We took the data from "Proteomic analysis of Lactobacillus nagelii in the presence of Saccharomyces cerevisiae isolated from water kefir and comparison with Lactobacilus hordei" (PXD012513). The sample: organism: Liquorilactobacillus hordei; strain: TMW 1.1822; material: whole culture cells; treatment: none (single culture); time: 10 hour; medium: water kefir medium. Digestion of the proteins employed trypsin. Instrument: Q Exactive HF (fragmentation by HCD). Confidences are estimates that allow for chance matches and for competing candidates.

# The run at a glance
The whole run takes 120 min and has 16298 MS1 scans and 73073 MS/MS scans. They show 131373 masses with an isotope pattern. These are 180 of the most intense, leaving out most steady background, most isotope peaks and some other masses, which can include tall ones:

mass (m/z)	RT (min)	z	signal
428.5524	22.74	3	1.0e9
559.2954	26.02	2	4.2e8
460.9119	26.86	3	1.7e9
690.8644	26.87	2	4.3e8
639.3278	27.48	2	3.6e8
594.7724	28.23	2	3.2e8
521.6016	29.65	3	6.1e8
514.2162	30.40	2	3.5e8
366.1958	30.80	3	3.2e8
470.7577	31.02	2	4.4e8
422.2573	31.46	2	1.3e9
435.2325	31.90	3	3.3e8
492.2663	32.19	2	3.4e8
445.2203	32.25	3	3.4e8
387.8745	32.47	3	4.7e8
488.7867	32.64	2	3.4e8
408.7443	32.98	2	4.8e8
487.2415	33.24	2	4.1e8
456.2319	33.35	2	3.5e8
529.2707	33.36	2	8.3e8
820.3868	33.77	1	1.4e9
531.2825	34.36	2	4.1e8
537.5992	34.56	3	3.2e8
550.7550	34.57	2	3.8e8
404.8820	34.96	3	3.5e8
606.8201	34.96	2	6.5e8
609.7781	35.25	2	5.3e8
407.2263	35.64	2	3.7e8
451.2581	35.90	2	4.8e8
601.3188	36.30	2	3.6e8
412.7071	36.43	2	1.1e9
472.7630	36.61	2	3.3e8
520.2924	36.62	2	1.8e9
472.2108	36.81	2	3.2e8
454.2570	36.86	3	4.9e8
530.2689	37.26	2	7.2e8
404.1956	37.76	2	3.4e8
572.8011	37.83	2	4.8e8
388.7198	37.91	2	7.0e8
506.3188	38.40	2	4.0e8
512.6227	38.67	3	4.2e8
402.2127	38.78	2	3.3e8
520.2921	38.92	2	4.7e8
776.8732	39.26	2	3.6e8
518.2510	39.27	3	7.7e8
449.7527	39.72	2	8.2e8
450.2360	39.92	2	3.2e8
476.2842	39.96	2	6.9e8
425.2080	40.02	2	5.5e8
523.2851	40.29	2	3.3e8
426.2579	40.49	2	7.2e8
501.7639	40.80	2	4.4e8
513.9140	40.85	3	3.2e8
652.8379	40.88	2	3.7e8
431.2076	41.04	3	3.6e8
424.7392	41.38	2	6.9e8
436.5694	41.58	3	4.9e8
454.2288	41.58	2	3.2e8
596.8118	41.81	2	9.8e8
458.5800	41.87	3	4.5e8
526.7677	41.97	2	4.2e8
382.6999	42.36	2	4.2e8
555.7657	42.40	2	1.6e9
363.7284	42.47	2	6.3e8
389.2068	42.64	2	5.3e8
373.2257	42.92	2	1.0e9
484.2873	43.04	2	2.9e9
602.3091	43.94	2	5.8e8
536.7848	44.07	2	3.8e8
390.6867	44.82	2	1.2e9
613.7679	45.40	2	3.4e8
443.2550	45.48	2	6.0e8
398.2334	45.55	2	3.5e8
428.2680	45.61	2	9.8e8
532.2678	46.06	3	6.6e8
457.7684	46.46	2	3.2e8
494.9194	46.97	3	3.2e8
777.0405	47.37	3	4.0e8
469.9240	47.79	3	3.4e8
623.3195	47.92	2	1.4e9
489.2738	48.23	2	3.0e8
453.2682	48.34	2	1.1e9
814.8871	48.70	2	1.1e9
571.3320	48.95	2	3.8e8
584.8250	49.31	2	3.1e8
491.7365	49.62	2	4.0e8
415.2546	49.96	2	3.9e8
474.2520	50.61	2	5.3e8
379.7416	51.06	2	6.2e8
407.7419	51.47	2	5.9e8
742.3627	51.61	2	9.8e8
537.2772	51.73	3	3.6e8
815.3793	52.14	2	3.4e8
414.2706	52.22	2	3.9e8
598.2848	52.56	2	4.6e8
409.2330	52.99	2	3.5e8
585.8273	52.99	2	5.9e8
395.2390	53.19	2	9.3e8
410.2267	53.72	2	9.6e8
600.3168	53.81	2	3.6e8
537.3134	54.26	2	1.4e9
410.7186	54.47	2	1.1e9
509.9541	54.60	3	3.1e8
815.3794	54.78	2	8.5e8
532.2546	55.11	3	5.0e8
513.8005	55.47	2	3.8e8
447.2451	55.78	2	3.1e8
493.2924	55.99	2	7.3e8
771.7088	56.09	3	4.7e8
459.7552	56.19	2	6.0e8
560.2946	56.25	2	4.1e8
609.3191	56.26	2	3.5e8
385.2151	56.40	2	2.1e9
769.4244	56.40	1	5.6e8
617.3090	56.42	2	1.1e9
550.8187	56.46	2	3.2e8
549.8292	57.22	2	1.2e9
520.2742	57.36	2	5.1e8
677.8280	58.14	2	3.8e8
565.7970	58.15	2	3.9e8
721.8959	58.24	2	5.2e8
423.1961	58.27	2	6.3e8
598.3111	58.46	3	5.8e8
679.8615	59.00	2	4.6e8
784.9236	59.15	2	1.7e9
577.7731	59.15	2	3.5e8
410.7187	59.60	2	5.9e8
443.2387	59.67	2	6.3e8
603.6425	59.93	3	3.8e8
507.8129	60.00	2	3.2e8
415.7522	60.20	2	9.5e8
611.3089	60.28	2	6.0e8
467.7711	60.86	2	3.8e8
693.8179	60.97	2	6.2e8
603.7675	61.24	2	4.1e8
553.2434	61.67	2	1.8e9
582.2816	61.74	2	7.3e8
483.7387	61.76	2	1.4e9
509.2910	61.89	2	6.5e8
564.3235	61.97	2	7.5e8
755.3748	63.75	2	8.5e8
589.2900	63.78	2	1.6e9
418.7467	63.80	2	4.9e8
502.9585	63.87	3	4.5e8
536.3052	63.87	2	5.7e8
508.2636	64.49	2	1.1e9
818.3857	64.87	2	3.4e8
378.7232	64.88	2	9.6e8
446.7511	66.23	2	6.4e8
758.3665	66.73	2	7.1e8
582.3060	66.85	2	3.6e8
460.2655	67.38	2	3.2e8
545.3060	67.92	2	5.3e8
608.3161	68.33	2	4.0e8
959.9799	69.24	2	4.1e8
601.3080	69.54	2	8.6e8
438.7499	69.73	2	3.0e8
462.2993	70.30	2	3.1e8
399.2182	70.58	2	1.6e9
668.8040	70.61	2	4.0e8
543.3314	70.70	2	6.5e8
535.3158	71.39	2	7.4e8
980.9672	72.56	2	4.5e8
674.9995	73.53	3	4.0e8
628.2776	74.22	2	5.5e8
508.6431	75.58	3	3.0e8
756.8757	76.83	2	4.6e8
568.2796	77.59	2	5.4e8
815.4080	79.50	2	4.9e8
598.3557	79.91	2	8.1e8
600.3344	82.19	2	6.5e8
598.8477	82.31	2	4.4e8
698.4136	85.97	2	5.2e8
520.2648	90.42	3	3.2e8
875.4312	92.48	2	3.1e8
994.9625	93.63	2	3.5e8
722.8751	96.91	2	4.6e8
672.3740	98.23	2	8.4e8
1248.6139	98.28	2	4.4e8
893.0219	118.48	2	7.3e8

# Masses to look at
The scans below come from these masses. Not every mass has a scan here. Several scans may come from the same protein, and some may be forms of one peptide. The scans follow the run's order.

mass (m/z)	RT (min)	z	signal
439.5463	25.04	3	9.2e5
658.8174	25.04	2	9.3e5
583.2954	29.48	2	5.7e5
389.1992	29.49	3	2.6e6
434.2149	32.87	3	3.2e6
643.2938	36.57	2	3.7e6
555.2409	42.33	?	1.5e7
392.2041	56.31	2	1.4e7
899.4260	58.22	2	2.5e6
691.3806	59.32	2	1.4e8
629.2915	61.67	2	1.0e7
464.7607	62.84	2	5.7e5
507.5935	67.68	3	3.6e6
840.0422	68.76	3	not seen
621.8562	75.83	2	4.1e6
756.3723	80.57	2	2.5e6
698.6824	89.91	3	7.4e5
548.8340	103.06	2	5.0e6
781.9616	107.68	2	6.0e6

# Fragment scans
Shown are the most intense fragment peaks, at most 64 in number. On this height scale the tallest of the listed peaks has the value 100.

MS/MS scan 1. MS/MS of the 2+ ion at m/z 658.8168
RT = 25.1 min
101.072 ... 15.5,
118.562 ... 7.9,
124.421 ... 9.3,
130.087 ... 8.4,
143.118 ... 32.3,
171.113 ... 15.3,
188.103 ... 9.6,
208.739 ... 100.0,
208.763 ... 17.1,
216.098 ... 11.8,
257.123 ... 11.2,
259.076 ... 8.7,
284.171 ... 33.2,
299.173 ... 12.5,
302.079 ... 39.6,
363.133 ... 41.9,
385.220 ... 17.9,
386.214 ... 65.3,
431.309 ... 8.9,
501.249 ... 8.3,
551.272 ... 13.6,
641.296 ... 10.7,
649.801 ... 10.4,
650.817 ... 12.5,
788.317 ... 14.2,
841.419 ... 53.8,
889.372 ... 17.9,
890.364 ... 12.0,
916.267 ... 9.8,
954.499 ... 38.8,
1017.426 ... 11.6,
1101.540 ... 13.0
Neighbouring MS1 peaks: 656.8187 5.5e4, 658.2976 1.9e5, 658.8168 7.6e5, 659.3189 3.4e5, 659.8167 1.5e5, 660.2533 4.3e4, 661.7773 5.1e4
Fragment matches: y(2) +HK = 284.171 | y(3) +T = 385.220 | y(7) = 841.419 | y(8) +I = 954.499 | y(9) +M(ox) = 1101.540 | y(9)^2+ = 551.272 | b(2) +NT = 216.098 | b(3) +M(ox) = 363.133 | y(1)-17 = 130.087 | a(2) = 188.103 | Imm-Q = 101.072
Sequences that fit:
  NTM(ox)IDNQVTHK, 99%

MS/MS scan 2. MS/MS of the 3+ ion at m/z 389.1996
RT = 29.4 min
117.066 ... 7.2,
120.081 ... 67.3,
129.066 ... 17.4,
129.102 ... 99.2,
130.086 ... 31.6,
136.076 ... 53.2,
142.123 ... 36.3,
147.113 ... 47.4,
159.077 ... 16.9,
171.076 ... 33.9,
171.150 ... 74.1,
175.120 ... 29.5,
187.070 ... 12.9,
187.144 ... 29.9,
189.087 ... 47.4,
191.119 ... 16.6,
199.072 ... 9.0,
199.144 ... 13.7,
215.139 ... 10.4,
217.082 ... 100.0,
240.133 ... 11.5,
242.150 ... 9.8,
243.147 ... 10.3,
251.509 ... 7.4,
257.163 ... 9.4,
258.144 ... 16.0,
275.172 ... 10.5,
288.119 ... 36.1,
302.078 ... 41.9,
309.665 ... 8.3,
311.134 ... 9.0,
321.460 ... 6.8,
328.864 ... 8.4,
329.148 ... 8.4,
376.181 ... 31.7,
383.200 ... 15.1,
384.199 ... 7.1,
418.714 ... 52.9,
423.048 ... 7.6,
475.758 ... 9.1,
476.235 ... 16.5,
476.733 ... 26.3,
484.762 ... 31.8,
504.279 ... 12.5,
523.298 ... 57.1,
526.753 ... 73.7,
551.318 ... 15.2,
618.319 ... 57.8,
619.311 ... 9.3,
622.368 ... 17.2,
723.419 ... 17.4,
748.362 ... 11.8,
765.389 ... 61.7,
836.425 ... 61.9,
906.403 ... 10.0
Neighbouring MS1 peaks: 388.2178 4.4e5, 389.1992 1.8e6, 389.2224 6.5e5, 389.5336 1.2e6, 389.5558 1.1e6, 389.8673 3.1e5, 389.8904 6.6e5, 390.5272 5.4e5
Fragment matches: y(1) +K = 147.113 | y(3) +ND = 376.181 | y(4) +K = 504.279 | y(5) +N = 618.319 | y(5)^2+ = 309.665 | y(6) +F = 765.389 | y(6)^2+ = 383.200 | y(7) +A = 836.425 | y(7)^2+ = 418.714 | y(8)^2+ +D = 476.235 | y(9)^2+ +T = 526.753 | b(2) +IT = 215.139 | y(1)-18 = 129.102 | y(1)-17 = 130.086 | y(6)-17 = 748.362 | a(2) = 187.144 | int(TDA) = 288.119 | Imm-F = 120.081
Sequences that fit:
  ITDAFNKNDK, 99%

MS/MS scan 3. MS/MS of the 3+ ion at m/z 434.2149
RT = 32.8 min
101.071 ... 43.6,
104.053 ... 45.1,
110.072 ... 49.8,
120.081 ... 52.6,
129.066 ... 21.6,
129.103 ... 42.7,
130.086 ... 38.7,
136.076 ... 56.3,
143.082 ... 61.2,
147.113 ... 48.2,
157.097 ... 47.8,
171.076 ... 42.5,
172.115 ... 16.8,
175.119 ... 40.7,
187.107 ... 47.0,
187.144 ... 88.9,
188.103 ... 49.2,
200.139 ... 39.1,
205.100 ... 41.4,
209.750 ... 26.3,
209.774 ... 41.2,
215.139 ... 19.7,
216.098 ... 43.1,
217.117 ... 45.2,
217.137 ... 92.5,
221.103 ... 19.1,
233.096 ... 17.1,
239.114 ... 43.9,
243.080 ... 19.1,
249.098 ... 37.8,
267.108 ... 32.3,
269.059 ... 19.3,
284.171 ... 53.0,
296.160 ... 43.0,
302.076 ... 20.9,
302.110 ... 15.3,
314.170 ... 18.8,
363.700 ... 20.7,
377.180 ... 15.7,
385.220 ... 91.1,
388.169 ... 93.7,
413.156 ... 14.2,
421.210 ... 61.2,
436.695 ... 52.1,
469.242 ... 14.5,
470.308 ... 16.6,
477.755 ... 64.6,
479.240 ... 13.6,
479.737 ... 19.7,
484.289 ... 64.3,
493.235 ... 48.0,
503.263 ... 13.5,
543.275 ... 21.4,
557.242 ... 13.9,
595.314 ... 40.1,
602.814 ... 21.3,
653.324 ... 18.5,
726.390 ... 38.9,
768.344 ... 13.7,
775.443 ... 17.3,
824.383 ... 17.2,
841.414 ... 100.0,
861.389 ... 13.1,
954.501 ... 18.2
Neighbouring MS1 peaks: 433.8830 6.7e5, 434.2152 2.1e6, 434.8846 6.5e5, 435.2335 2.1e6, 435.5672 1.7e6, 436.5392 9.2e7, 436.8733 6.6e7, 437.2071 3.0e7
Relative to scan 1, the neutral mass is about 16.00 Da lighter. Shared peaks include scan 1's b(2), y(2), y(3), y(7) and y(8). Shifted by that mass, divided by the ion's charge: that scan's y(9)^2+ to 543.275.
Fragment matches: y(1) +K = 147.113 | y(2) +H = 284.171 | y(3) +T = 385.220 | y(4) +V = 484.289 | y(6) +NQ = 726.390 | y(6)^2+ = 363.700 | y(7) +D = 841.414 | y(7)^2+ = 421.210 | y(8) +I = 954.501 | y(8)^2+ = 477.755 | y(9)^2+ +M = 543.275 | b(2) +NT = 216.098 | y(1)-18 = 129.103 | y(1)-17 = 130.086 | y(7)-17 = 824.383 | y(8)-17^2+ = 469.242 | b(5)-18 = 557.242 | a(2) = 188.103 | Imm-Q = 101.071 | Imm-M = 104.053 | Imm-H = 110.072
Sequences that fit:
  NTMIDNQVTHK, 99%

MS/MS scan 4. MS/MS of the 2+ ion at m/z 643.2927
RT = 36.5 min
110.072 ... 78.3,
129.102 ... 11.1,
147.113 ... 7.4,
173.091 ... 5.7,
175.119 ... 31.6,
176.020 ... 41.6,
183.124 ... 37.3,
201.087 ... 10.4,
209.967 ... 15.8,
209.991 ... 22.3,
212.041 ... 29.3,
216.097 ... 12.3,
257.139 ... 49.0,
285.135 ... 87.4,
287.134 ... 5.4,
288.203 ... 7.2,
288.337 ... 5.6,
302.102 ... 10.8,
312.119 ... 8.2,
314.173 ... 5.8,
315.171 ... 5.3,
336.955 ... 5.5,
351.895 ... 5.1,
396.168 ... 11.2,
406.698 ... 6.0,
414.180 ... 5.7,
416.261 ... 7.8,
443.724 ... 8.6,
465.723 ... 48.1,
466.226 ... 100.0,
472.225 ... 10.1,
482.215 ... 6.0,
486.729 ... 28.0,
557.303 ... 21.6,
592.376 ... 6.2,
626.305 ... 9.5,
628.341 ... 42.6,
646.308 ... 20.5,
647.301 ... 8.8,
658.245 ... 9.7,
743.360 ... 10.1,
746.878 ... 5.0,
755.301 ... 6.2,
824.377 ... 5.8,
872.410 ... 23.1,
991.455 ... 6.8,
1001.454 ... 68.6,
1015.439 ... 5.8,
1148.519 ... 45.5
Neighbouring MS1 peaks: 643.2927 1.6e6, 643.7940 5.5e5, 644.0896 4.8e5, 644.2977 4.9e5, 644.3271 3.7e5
Fragment matches: y(1) +R = 175.119 | y(5) = 557.303 | y(6) +A = 628.341 | y(7) +D = 743.360 | y(8) +E = 872.410 | y(9) +E = 1001.454 | y(10) +F = 1148.519 | b(2) +HF = 285.135 | b(3) +E = 414.180 | b(5) +ED = 658.245 | y(2)-17 = 287.134 | b(3)-18 = 396.168 | a(2) = 257.139 | Imm-H = 110.072
Sequences that fit:
  HFEEDAPGVER, 99%

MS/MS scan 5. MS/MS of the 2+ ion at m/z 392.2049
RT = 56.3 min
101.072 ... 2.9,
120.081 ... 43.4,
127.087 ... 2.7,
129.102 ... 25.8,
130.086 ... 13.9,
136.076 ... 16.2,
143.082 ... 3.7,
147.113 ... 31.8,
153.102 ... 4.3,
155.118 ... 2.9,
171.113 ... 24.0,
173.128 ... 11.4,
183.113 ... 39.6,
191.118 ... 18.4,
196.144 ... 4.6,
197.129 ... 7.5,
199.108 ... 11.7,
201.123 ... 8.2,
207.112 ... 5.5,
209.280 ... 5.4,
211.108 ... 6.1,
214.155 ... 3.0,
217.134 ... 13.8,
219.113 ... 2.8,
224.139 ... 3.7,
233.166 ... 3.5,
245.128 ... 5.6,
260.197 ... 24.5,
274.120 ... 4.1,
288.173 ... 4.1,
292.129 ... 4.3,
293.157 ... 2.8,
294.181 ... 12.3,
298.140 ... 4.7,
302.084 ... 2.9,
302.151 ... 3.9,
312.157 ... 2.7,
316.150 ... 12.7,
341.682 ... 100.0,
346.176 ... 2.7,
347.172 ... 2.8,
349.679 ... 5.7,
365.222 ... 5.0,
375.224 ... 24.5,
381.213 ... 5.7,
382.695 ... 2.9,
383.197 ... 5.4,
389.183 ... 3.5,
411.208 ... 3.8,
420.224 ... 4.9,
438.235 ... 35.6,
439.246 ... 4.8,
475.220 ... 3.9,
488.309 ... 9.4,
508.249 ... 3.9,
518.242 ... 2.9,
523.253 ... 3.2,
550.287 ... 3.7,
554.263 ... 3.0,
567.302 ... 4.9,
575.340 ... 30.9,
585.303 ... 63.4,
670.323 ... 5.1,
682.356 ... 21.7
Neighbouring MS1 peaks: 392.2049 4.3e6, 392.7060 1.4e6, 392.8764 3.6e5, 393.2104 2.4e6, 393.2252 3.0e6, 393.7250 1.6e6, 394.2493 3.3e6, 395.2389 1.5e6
Fragment matches: y(1) +K = 147.113 | y(2) +F = 294.181 | y(3) +S = 381.213 | y(4) +G = 438.235 | y(5) +F = 585.303 | y(5)^2+ = 293.157 | y(6) +P = 682.356 | y(6)^2+ = 341.682 | b(2) +TP = 199.108 | b(3) +F = 346.176 | y(1)-18 = 129.102 | y(1)-17 = 130.086 | y(4)-18 = 420.224 | y(4)-17^2+ = 211.108 | a(2) = 171.113 | parent-18^2+ = 383.197 | int(PF-28) = 217.134 | int(PF) = 245.128 | int(FGS-18) = 274.120 | int(FGS) = 292.129 | int(PFG) = 302.151 | int(PFGS) = 389.183 | Imm-F = 120.081
Sequences that fit:
  TPFGSFK, 99%

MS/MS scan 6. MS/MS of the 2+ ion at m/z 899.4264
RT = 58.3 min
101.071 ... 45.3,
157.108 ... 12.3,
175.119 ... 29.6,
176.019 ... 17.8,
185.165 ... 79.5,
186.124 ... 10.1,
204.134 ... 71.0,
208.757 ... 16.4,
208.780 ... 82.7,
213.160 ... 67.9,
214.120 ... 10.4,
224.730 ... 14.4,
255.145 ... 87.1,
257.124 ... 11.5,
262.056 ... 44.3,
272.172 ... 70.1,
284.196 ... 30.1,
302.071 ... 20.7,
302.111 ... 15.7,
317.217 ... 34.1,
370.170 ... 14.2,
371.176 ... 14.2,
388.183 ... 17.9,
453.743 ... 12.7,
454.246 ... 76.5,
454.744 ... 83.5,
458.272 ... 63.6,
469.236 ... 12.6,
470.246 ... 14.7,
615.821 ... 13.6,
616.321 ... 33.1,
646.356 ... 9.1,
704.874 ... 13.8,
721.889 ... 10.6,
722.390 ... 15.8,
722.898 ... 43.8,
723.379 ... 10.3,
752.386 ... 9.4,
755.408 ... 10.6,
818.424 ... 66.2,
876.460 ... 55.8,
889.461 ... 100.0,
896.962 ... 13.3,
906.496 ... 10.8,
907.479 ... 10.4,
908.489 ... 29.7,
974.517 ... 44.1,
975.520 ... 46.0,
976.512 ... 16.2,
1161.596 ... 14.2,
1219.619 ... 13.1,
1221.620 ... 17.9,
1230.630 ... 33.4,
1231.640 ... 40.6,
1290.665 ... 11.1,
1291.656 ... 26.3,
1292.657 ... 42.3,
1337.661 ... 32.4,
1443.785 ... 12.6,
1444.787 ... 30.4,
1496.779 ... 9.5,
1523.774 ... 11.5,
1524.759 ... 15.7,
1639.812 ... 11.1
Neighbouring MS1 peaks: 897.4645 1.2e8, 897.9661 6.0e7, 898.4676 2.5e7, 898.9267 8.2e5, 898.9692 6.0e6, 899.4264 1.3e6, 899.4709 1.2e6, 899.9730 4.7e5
Fragment matches: -
Sequences that fit: unidentified

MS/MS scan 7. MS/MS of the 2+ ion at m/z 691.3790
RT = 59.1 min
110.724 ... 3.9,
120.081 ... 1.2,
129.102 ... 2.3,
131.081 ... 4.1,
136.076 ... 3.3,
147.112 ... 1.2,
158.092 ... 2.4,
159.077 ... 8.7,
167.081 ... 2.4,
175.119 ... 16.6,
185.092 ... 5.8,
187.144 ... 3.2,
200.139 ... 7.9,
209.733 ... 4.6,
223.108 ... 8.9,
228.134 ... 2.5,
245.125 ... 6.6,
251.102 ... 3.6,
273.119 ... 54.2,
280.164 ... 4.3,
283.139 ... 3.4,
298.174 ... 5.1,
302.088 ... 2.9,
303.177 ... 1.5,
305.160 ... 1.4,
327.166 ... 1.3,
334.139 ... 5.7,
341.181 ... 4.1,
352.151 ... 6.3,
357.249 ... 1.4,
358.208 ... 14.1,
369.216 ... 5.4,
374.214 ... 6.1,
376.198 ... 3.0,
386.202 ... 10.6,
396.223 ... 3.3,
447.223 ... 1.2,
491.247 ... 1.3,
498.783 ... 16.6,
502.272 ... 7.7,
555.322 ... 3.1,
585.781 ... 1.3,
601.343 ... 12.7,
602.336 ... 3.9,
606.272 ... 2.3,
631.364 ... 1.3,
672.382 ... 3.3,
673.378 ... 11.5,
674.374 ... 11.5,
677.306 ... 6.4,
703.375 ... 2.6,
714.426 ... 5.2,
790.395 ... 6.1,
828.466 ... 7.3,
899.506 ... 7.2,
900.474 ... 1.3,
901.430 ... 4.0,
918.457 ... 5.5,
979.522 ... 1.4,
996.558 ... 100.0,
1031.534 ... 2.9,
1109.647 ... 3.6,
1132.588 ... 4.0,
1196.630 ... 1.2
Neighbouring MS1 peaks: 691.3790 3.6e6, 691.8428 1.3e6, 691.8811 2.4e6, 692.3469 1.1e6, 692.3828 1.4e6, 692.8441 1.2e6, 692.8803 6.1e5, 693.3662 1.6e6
Fragment matches: y(1) +R = 175.119 | y(2) +Q = 303.177 | y(3) +A = 374.214 | y(4) +Q = 502.272 | y(5) +V = 601.343 | y(6) +I = 714.426 | y(7) +N = 828.466 | y(8) +A = 899.506 | y(9) +P = 996.558 | y(9)^2+ = 498.783 | y(10) +L = 1109.647 | y(10)^2+ = 555.322 | b(2) +SA = 159.077 | b(3) +N = 273.119 | b(4) +L = 386.202 | y(1)-17 = 158.092 | y(9)-17 = 979.522 | a(2) = 131.081 | a(3) = 245.125 | a(4) = 358.208 | int(NL-28) = 200.139 | int(NL) = 228.134 | int(PAN) = 283.139 | int(ANLP) = 396.223
Sequences that fit:
  SANLPANIVQAQR, 99%
Probably co-isolated: SYTIQLADESQK, 2+, precursor 691.84. Ions: y(1) = 147.112 | b(2) = 251.102 | b(3) = 352.151 | y(4) = 491.247 | y(5) = 606.272 | y(6) = 677.306 | y(7) = 790.395 | y(8) = 918.457 | y(9) = 1031.534 | y(10) = 1132.588

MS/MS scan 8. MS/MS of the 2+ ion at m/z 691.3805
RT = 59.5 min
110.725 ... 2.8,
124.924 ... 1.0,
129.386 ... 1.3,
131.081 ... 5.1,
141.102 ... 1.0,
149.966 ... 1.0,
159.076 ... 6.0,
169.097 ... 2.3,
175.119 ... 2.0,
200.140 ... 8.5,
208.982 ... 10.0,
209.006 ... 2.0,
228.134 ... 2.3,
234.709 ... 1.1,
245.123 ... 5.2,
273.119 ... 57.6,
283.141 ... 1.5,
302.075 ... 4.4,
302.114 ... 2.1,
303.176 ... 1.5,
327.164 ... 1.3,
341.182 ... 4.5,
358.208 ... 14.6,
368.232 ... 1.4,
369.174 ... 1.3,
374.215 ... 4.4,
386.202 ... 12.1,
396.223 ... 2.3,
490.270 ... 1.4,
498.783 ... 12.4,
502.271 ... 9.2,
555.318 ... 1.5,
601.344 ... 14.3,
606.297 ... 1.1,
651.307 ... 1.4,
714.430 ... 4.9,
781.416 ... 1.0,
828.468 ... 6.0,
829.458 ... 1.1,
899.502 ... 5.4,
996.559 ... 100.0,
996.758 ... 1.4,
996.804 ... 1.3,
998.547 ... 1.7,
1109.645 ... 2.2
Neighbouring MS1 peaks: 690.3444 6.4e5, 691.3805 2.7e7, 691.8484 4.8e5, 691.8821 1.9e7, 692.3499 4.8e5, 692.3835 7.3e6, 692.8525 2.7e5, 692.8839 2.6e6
The same precursor as scan 7 and at about the same time. Recurring here: scan 7's y(5), y(6), y(7), y(8), y(9), y(9)^2+, y(10) and y(10)^2+.
Fragment matches: y(1) +R = 175.119 | y(2) +Q = 303.176 | y(3) +A = 374.215 | y(4) +Q = 502.271 | y(5) +V = 601.344 | y(6) +I = 714.430 | y(7) +N = 828.468 | y(8) +A = 899.502 | y(9) +P = 996.559 | y(9)^2+ = 498.783 | y(10) +L = 1109.645 | y(10)^2+ = 555.318 | b(2) +SA = 159.076 | b(3) +N = 273.119 | b(4) +L = 386.202 | b(8) = 781.416 | y(9)-17^2+ = 490.270 | b(4)-17 = 369.174 | b(7)-17 = 651.307 | a(2) = 131.081 | a(3) = 245.123 | a(4) = 358.208 | int(PA-28) = 141.102 | int(PA) = 169.097 | int(NL-28) = 200.140 | int(NL) = 228.134 | int(PAN) = 283.141 | int(ANLP) = 396.223
Sequences that fit:
  SANLPANIVQAQR, 99%

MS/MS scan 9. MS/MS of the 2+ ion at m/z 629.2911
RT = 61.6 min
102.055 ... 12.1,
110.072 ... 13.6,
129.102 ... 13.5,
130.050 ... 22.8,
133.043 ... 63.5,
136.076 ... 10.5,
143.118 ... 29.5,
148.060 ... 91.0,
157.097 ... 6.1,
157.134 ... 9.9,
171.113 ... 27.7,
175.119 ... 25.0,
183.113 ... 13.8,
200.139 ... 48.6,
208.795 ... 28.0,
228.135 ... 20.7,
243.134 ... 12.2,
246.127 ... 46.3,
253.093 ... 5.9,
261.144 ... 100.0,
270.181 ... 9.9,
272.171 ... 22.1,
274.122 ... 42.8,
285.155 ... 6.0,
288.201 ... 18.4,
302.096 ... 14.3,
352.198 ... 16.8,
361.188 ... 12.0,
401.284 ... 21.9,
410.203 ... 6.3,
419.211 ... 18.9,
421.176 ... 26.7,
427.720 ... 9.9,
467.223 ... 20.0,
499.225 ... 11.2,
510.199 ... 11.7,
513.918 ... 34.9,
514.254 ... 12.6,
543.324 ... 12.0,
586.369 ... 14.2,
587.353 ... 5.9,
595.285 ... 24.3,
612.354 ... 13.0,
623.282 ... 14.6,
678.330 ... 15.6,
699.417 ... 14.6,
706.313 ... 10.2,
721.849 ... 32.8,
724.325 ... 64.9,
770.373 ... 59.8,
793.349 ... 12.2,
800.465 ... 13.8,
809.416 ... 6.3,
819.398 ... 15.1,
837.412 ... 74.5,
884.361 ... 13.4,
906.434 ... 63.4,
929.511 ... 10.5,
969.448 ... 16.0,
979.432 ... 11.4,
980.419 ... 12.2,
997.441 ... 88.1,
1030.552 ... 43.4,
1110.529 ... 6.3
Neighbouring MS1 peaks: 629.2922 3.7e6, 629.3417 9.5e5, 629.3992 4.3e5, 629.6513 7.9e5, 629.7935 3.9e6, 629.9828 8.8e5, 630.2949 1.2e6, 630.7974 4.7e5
Fragment matches: y(1) +E = 148.060 | y(2) +L = 261.144 | y(3) +C(cam) = 421.176 | b(3) +TLH = 352.198 | b(4) +D = 467.223 | b(5) +Q = 595.285 | b(6) +E = 724.325 | b(7) +L = 837.412 | b(7)^2+ = 419.211 | b(8) +C(cam) = 997.441 | b(8)^2+ = 499.225 | b(9) +L = 1110.529 | y(1)-18 = 130.050 | y(2)-18 = 243.134 | b(6)-18 = 706.313 | b(7)-18 = 819.398 | b(7)-18^2+ = 410.203 | b(8)-18 = 979.432 | b(8)-17 = 980.419 | a(7) = 809.416 | a(8) = 969.448 | int(LC(cam)-28) = 246.127 | int(HD) = 253.093 | int(LC(cam)) = 274.122 | int(HDQE) = 510.199 | Imm-E = 102.055 | Imm-H = 110.072 | Imm-C(cam) = 133.043
Sequences that fit:
  TLHDQELC(cam)LE, 99%

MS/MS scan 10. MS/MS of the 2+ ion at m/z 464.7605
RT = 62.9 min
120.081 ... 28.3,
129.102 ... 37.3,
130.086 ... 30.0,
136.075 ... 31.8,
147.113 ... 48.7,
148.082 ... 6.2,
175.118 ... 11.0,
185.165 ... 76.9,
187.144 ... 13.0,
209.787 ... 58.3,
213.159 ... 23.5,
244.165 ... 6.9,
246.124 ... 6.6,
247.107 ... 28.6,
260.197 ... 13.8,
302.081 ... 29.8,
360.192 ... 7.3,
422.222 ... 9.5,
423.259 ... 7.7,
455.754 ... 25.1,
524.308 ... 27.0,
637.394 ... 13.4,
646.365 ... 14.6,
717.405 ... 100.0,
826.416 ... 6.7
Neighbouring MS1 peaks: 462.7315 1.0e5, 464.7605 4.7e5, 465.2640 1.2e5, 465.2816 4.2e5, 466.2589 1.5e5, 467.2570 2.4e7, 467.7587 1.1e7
Fragment matches: y(1) +K = 147.113 | y(2) +L = 260.197 | y(3) +Y = 423.259 | y(4) +T = 524.308 | y(5) +L = 637.394 | y(1)-18 = 129.102 | y(1)-17 = 130.086 | parent-18^2+ = 455.754 | Imm-Y = 136.075
Sequences that fit:
  QYLTYLK, 95%

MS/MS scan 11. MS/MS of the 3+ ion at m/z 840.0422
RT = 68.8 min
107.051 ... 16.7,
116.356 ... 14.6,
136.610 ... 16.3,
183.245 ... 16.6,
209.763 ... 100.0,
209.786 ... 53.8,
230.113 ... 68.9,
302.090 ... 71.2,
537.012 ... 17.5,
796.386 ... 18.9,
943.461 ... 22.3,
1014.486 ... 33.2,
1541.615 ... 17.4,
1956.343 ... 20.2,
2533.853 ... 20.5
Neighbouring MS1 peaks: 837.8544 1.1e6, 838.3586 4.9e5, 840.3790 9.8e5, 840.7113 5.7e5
Fragment matches: y(6) = 796.386 | y(7) +F = 943.461 | y(8) +A = 1014.486
Sequences that fit:
  C(cam)KSEIENGTNNEQAFSELEYR, 60%

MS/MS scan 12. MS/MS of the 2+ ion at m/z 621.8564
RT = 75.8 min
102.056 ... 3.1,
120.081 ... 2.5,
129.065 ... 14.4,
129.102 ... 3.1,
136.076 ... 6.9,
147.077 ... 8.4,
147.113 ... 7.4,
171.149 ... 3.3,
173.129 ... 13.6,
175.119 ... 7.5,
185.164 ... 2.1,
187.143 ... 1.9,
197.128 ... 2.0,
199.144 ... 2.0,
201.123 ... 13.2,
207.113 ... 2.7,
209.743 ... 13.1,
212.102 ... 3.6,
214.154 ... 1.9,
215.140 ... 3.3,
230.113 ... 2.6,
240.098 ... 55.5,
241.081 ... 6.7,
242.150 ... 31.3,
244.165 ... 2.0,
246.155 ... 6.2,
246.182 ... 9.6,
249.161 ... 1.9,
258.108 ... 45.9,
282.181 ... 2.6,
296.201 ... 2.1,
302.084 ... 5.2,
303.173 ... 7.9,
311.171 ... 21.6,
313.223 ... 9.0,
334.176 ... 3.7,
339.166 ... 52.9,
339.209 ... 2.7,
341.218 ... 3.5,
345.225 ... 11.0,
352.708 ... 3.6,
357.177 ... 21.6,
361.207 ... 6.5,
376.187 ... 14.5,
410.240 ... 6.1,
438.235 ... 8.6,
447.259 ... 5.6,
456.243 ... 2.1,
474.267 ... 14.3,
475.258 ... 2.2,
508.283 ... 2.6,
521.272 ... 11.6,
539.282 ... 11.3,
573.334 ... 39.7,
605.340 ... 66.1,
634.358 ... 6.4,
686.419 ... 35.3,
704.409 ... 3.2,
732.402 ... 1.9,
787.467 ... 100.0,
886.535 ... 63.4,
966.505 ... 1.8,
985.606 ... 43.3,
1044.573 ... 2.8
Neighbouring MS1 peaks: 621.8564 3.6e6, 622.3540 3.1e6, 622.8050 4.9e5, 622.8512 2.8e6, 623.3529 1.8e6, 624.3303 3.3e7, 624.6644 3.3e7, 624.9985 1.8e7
Fragment matches: y(1) +R = 175.119 | y(2) +A = 246.155 | y(3) +V = 345.225 | y(4) +E = 474.267 | y(5) +V = 573.334 | y(6) +L = 686.419 | y(7) +T = 787.467 | y(8) +V = 886.535 | y(9) +V = 985.606 | b(2) +EQ = 258.108 | b(3) +V = 357.177 | b(4) +V = 456.243 | b(2)-18 = 240.098 | b(2)-17 = 241.081 | b(3)-18 = 339.166 | b(4)-18 = 438.235 | b(5)-18 = 539.282 | a(1) = 102.056 | a(2) = 230.113 | int(VV-28) = 171.149 | int(VT-28) = 173.129 | int(TL-28) = 187.143 | int(TL-18) = 197.128 | int(VV) = 199.144 | int(VT) = 201.123 | int(TL) = 215.140
Sequences that fit:
  EQVVTLVEVAR, 99%

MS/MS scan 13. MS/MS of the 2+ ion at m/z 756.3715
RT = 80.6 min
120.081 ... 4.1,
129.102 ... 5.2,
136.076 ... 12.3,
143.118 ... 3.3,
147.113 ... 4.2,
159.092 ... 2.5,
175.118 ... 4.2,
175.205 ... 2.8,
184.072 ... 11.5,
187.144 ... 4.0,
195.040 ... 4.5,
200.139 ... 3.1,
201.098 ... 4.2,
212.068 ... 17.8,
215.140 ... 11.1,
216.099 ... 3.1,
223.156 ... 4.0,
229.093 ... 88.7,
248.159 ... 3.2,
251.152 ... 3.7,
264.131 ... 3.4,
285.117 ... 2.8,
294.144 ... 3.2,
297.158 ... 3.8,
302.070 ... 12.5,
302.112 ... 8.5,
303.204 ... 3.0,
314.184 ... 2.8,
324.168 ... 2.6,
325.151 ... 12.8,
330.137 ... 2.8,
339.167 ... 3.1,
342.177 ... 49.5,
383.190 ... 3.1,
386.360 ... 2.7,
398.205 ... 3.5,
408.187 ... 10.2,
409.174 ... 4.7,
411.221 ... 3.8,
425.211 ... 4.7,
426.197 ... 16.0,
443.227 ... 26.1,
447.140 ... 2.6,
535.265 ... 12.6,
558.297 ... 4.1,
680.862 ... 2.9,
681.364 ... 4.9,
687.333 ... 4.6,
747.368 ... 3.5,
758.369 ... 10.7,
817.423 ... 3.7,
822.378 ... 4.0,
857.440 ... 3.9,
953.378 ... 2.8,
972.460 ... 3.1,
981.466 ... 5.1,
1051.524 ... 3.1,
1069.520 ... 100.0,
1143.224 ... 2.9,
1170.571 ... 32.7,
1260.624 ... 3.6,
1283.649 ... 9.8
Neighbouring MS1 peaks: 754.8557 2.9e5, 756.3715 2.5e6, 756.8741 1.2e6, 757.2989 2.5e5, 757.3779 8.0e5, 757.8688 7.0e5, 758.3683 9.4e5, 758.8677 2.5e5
Fragment matches: y(1) +K = 147.113 | y(2) +T = 248.159 | y(3) +Y = 411.221 | y(4) +F = 558.297 | y(5) +E = 687.333 | y(6) +A = 758.369 | y(7) +V = 857.440 | y(8) +D = 972.460 | y(9) +P = 1069.520 | y(9)^2+ = 535.265 | y(10) +T = 1170.571 | y(11) +L = 1283.649 | b(2) +NN = 229.093 | b(3) +L = 342.177 | b(4) +T = 443.227 | y(1)-18 = 129.102 | y(9)-18 = 1051.524 | b(2)-17 = 212.068 | b(3)-18 = 324.168 | b(3)-17 = 325.151 | b(4)-18 = 425.211 | b(4)-17 = 426.197 | a(2) = 201.098 | a(3) = 314.184 | parent-18^2+ = 747.368 | int(LT-28) = 187.144 | int(LT) = 215.140 | int(PDVA) = 383.190 | Imm-F = 120.081 | Imm-Y = 136.076
Sequences that fit:
  NNLTPDVAEFYTK, 99%

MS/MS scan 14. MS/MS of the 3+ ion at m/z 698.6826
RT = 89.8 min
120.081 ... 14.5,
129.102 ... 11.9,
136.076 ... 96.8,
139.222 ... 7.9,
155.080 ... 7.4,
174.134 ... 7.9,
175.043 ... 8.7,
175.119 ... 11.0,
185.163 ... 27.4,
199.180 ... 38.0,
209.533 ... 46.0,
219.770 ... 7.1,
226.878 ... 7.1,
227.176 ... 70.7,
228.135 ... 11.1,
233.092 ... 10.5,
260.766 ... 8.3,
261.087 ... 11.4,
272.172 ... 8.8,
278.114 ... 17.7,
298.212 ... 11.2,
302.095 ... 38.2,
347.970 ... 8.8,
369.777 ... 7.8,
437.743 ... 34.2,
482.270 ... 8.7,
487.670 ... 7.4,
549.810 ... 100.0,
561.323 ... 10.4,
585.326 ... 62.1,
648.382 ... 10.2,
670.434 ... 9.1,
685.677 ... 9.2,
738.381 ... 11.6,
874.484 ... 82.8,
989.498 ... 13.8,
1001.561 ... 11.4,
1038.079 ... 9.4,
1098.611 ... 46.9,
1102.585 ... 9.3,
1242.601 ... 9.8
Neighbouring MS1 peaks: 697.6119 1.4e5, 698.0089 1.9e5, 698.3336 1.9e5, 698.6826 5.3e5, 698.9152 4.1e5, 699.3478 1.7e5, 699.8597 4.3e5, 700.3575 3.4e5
Fragment matches: y(1) +R = 175.119 | y(2) +P = 272.172 | y(5) +FTK = 648.382 | y(7) +PE = 874.484 | y(7)^2+ = 437.743 | y(8) +D = 989.498 | y(9) +I = 1102.585 | y(12)^2+ +LME = 738.381 | b(2) +YN = 278.114 | b(2)-17 = 261.087 | Imm-F = 120.081 | Imm-Y = 136.076
Sequences that fit:
  YNGQGVLMEIDPEFTKPR, 90%

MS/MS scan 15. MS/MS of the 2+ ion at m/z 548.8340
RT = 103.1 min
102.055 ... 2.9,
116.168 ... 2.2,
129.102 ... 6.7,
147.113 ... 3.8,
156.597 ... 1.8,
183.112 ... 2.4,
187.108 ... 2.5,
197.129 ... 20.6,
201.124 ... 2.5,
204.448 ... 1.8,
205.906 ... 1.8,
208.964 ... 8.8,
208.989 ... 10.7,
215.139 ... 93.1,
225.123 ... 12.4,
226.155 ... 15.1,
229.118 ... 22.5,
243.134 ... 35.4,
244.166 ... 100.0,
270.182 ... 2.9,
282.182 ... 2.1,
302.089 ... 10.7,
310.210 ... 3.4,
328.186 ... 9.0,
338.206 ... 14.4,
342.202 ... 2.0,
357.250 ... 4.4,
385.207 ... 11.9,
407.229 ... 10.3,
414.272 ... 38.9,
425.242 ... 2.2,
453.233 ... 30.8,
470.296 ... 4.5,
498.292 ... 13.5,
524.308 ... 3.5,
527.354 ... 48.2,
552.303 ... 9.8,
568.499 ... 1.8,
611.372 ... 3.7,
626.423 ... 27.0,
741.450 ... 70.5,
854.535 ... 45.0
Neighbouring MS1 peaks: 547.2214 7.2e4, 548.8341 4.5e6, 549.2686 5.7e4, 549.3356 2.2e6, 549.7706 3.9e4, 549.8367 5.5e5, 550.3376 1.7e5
Fragment matches: y(1) +K = 147.113 | y(2) +P = 244.166 | y(3) +L = 357.250 | y(4) +G = 414.272 | y(5) +L = 527.354 | y(6) +V = 626.423 | y(7) +D = 741.450 | y(8) +L = 854.535 | b(2) +EL = 243.134 | y(1)-18 = 129.102 | y(2)-18 = 226.155 | b(2)-18 = 225.123 | b(3)-18 = 338.206 | b(4)-18 = 453.233 | b(5)-18 = 552.303 | a(1) = 102.055 | a(2) = 215.139 | int(LD-28) = 201.124 | int(LD) = 229.118 | int(VLG) = 270.182 | int(LDV) = 328.186 | int(LLD) = 342.202 | int(DVLG) = 385.207
Sequences that fit:
  ELLDVLGLPK, 99%

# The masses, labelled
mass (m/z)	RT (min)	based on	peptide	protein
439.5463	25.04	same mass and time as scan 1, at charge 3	NTM(ox)IDNQVTHK	NADPH-dependent oxidoreductase (A0A3S6QNQ9)
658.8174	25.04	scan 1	NTM(ox)IDNQVTHK	NADPH-dependent oxidoreductase (A0A3S6QNQ9)
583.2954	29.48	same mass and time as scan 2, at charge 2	ITDAFNKNDK	6-phosphogluconate dehydrogenase, decarboxylating (A0A3Q8CDJ1)
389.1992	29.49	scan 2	ITDAFNKNDK	6-phosphogluconate dehydrogenase, decarboxylating (A0A3Q8CDJ1)
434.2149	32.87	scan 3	NTMIDNQVTHK	NADPH-dependent oxidoreductase (A0A3S6QNQ9)
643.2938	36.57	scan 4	HFEEDAPGVER	msrA
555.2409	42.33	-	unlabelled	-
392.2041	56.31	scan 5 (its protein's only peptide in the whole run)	TPFGSFK	YIP3 (rests on one peptide)
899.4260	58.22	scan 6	unlabelled	-
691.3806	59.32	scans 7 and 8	SANLPANIVQAQR	6-phosphogluconate dehydrogenase, decarboxylating (A0A3Q8CDJ1)
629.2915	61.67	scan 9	TLHDQELC(cam)LE	NADPH-dependent oxidoreductase (A0A3S6QNQ9)
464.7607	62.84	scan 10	QYLTYLK	msrA
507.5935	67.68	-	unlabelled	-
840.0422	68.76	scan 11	C(cam)KSEIENGTNNEQAFSELEYR (uncertain)	msrA, if the peptide is right
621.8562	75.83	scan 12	EQVVTLVEVAR	NADPH-dependent oxidoreductase (A0A3S6QNQ9)
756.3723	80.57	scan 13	NNLTPDVAEFYTK	msrA
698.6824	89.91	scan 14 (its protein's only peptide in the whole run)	YNGQGVLMEIDPEFTKPR	Citrate:sodium symporter (A0A3Q8CXP6) (rests on one peptide)
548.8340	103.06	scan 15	ELLDVLGLPK	NADPH-dependent oxidoreductase (A0A3S6QNQ9)
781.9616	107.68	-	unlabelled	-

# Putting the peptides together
- Scans 1, 3, 9, 12 and 15: 4 peptides of NADPH-dependent oxidoreductase (BSQ49_04890, A0A3S6QNQ9, Liquorilactobacillus hordei). These scans cover residues 4-14, 27-37, 144-153 and 240-249 of its 249 residues.
- Scans 2, 7 and 8: 2 peptides of 6-phosphogluconate dehydrogenase, decarboxylating (BSQ49_07235, A0A3Q8CDJ1, Liquorilactobacillus hordei). These scans cover residues 377-386 and 436-448 of its 473 residues.
- Scans 4, 10 and 13: 3 peptides of Peptide methionine sulfoxide reductase MsrA (msrA, A0A3Q8CD39, Liquorilactobacillus hordei). These scans cover residues 59-71, 87-97 and 256-262 of its 274 residues. Scan 11 may belong here too.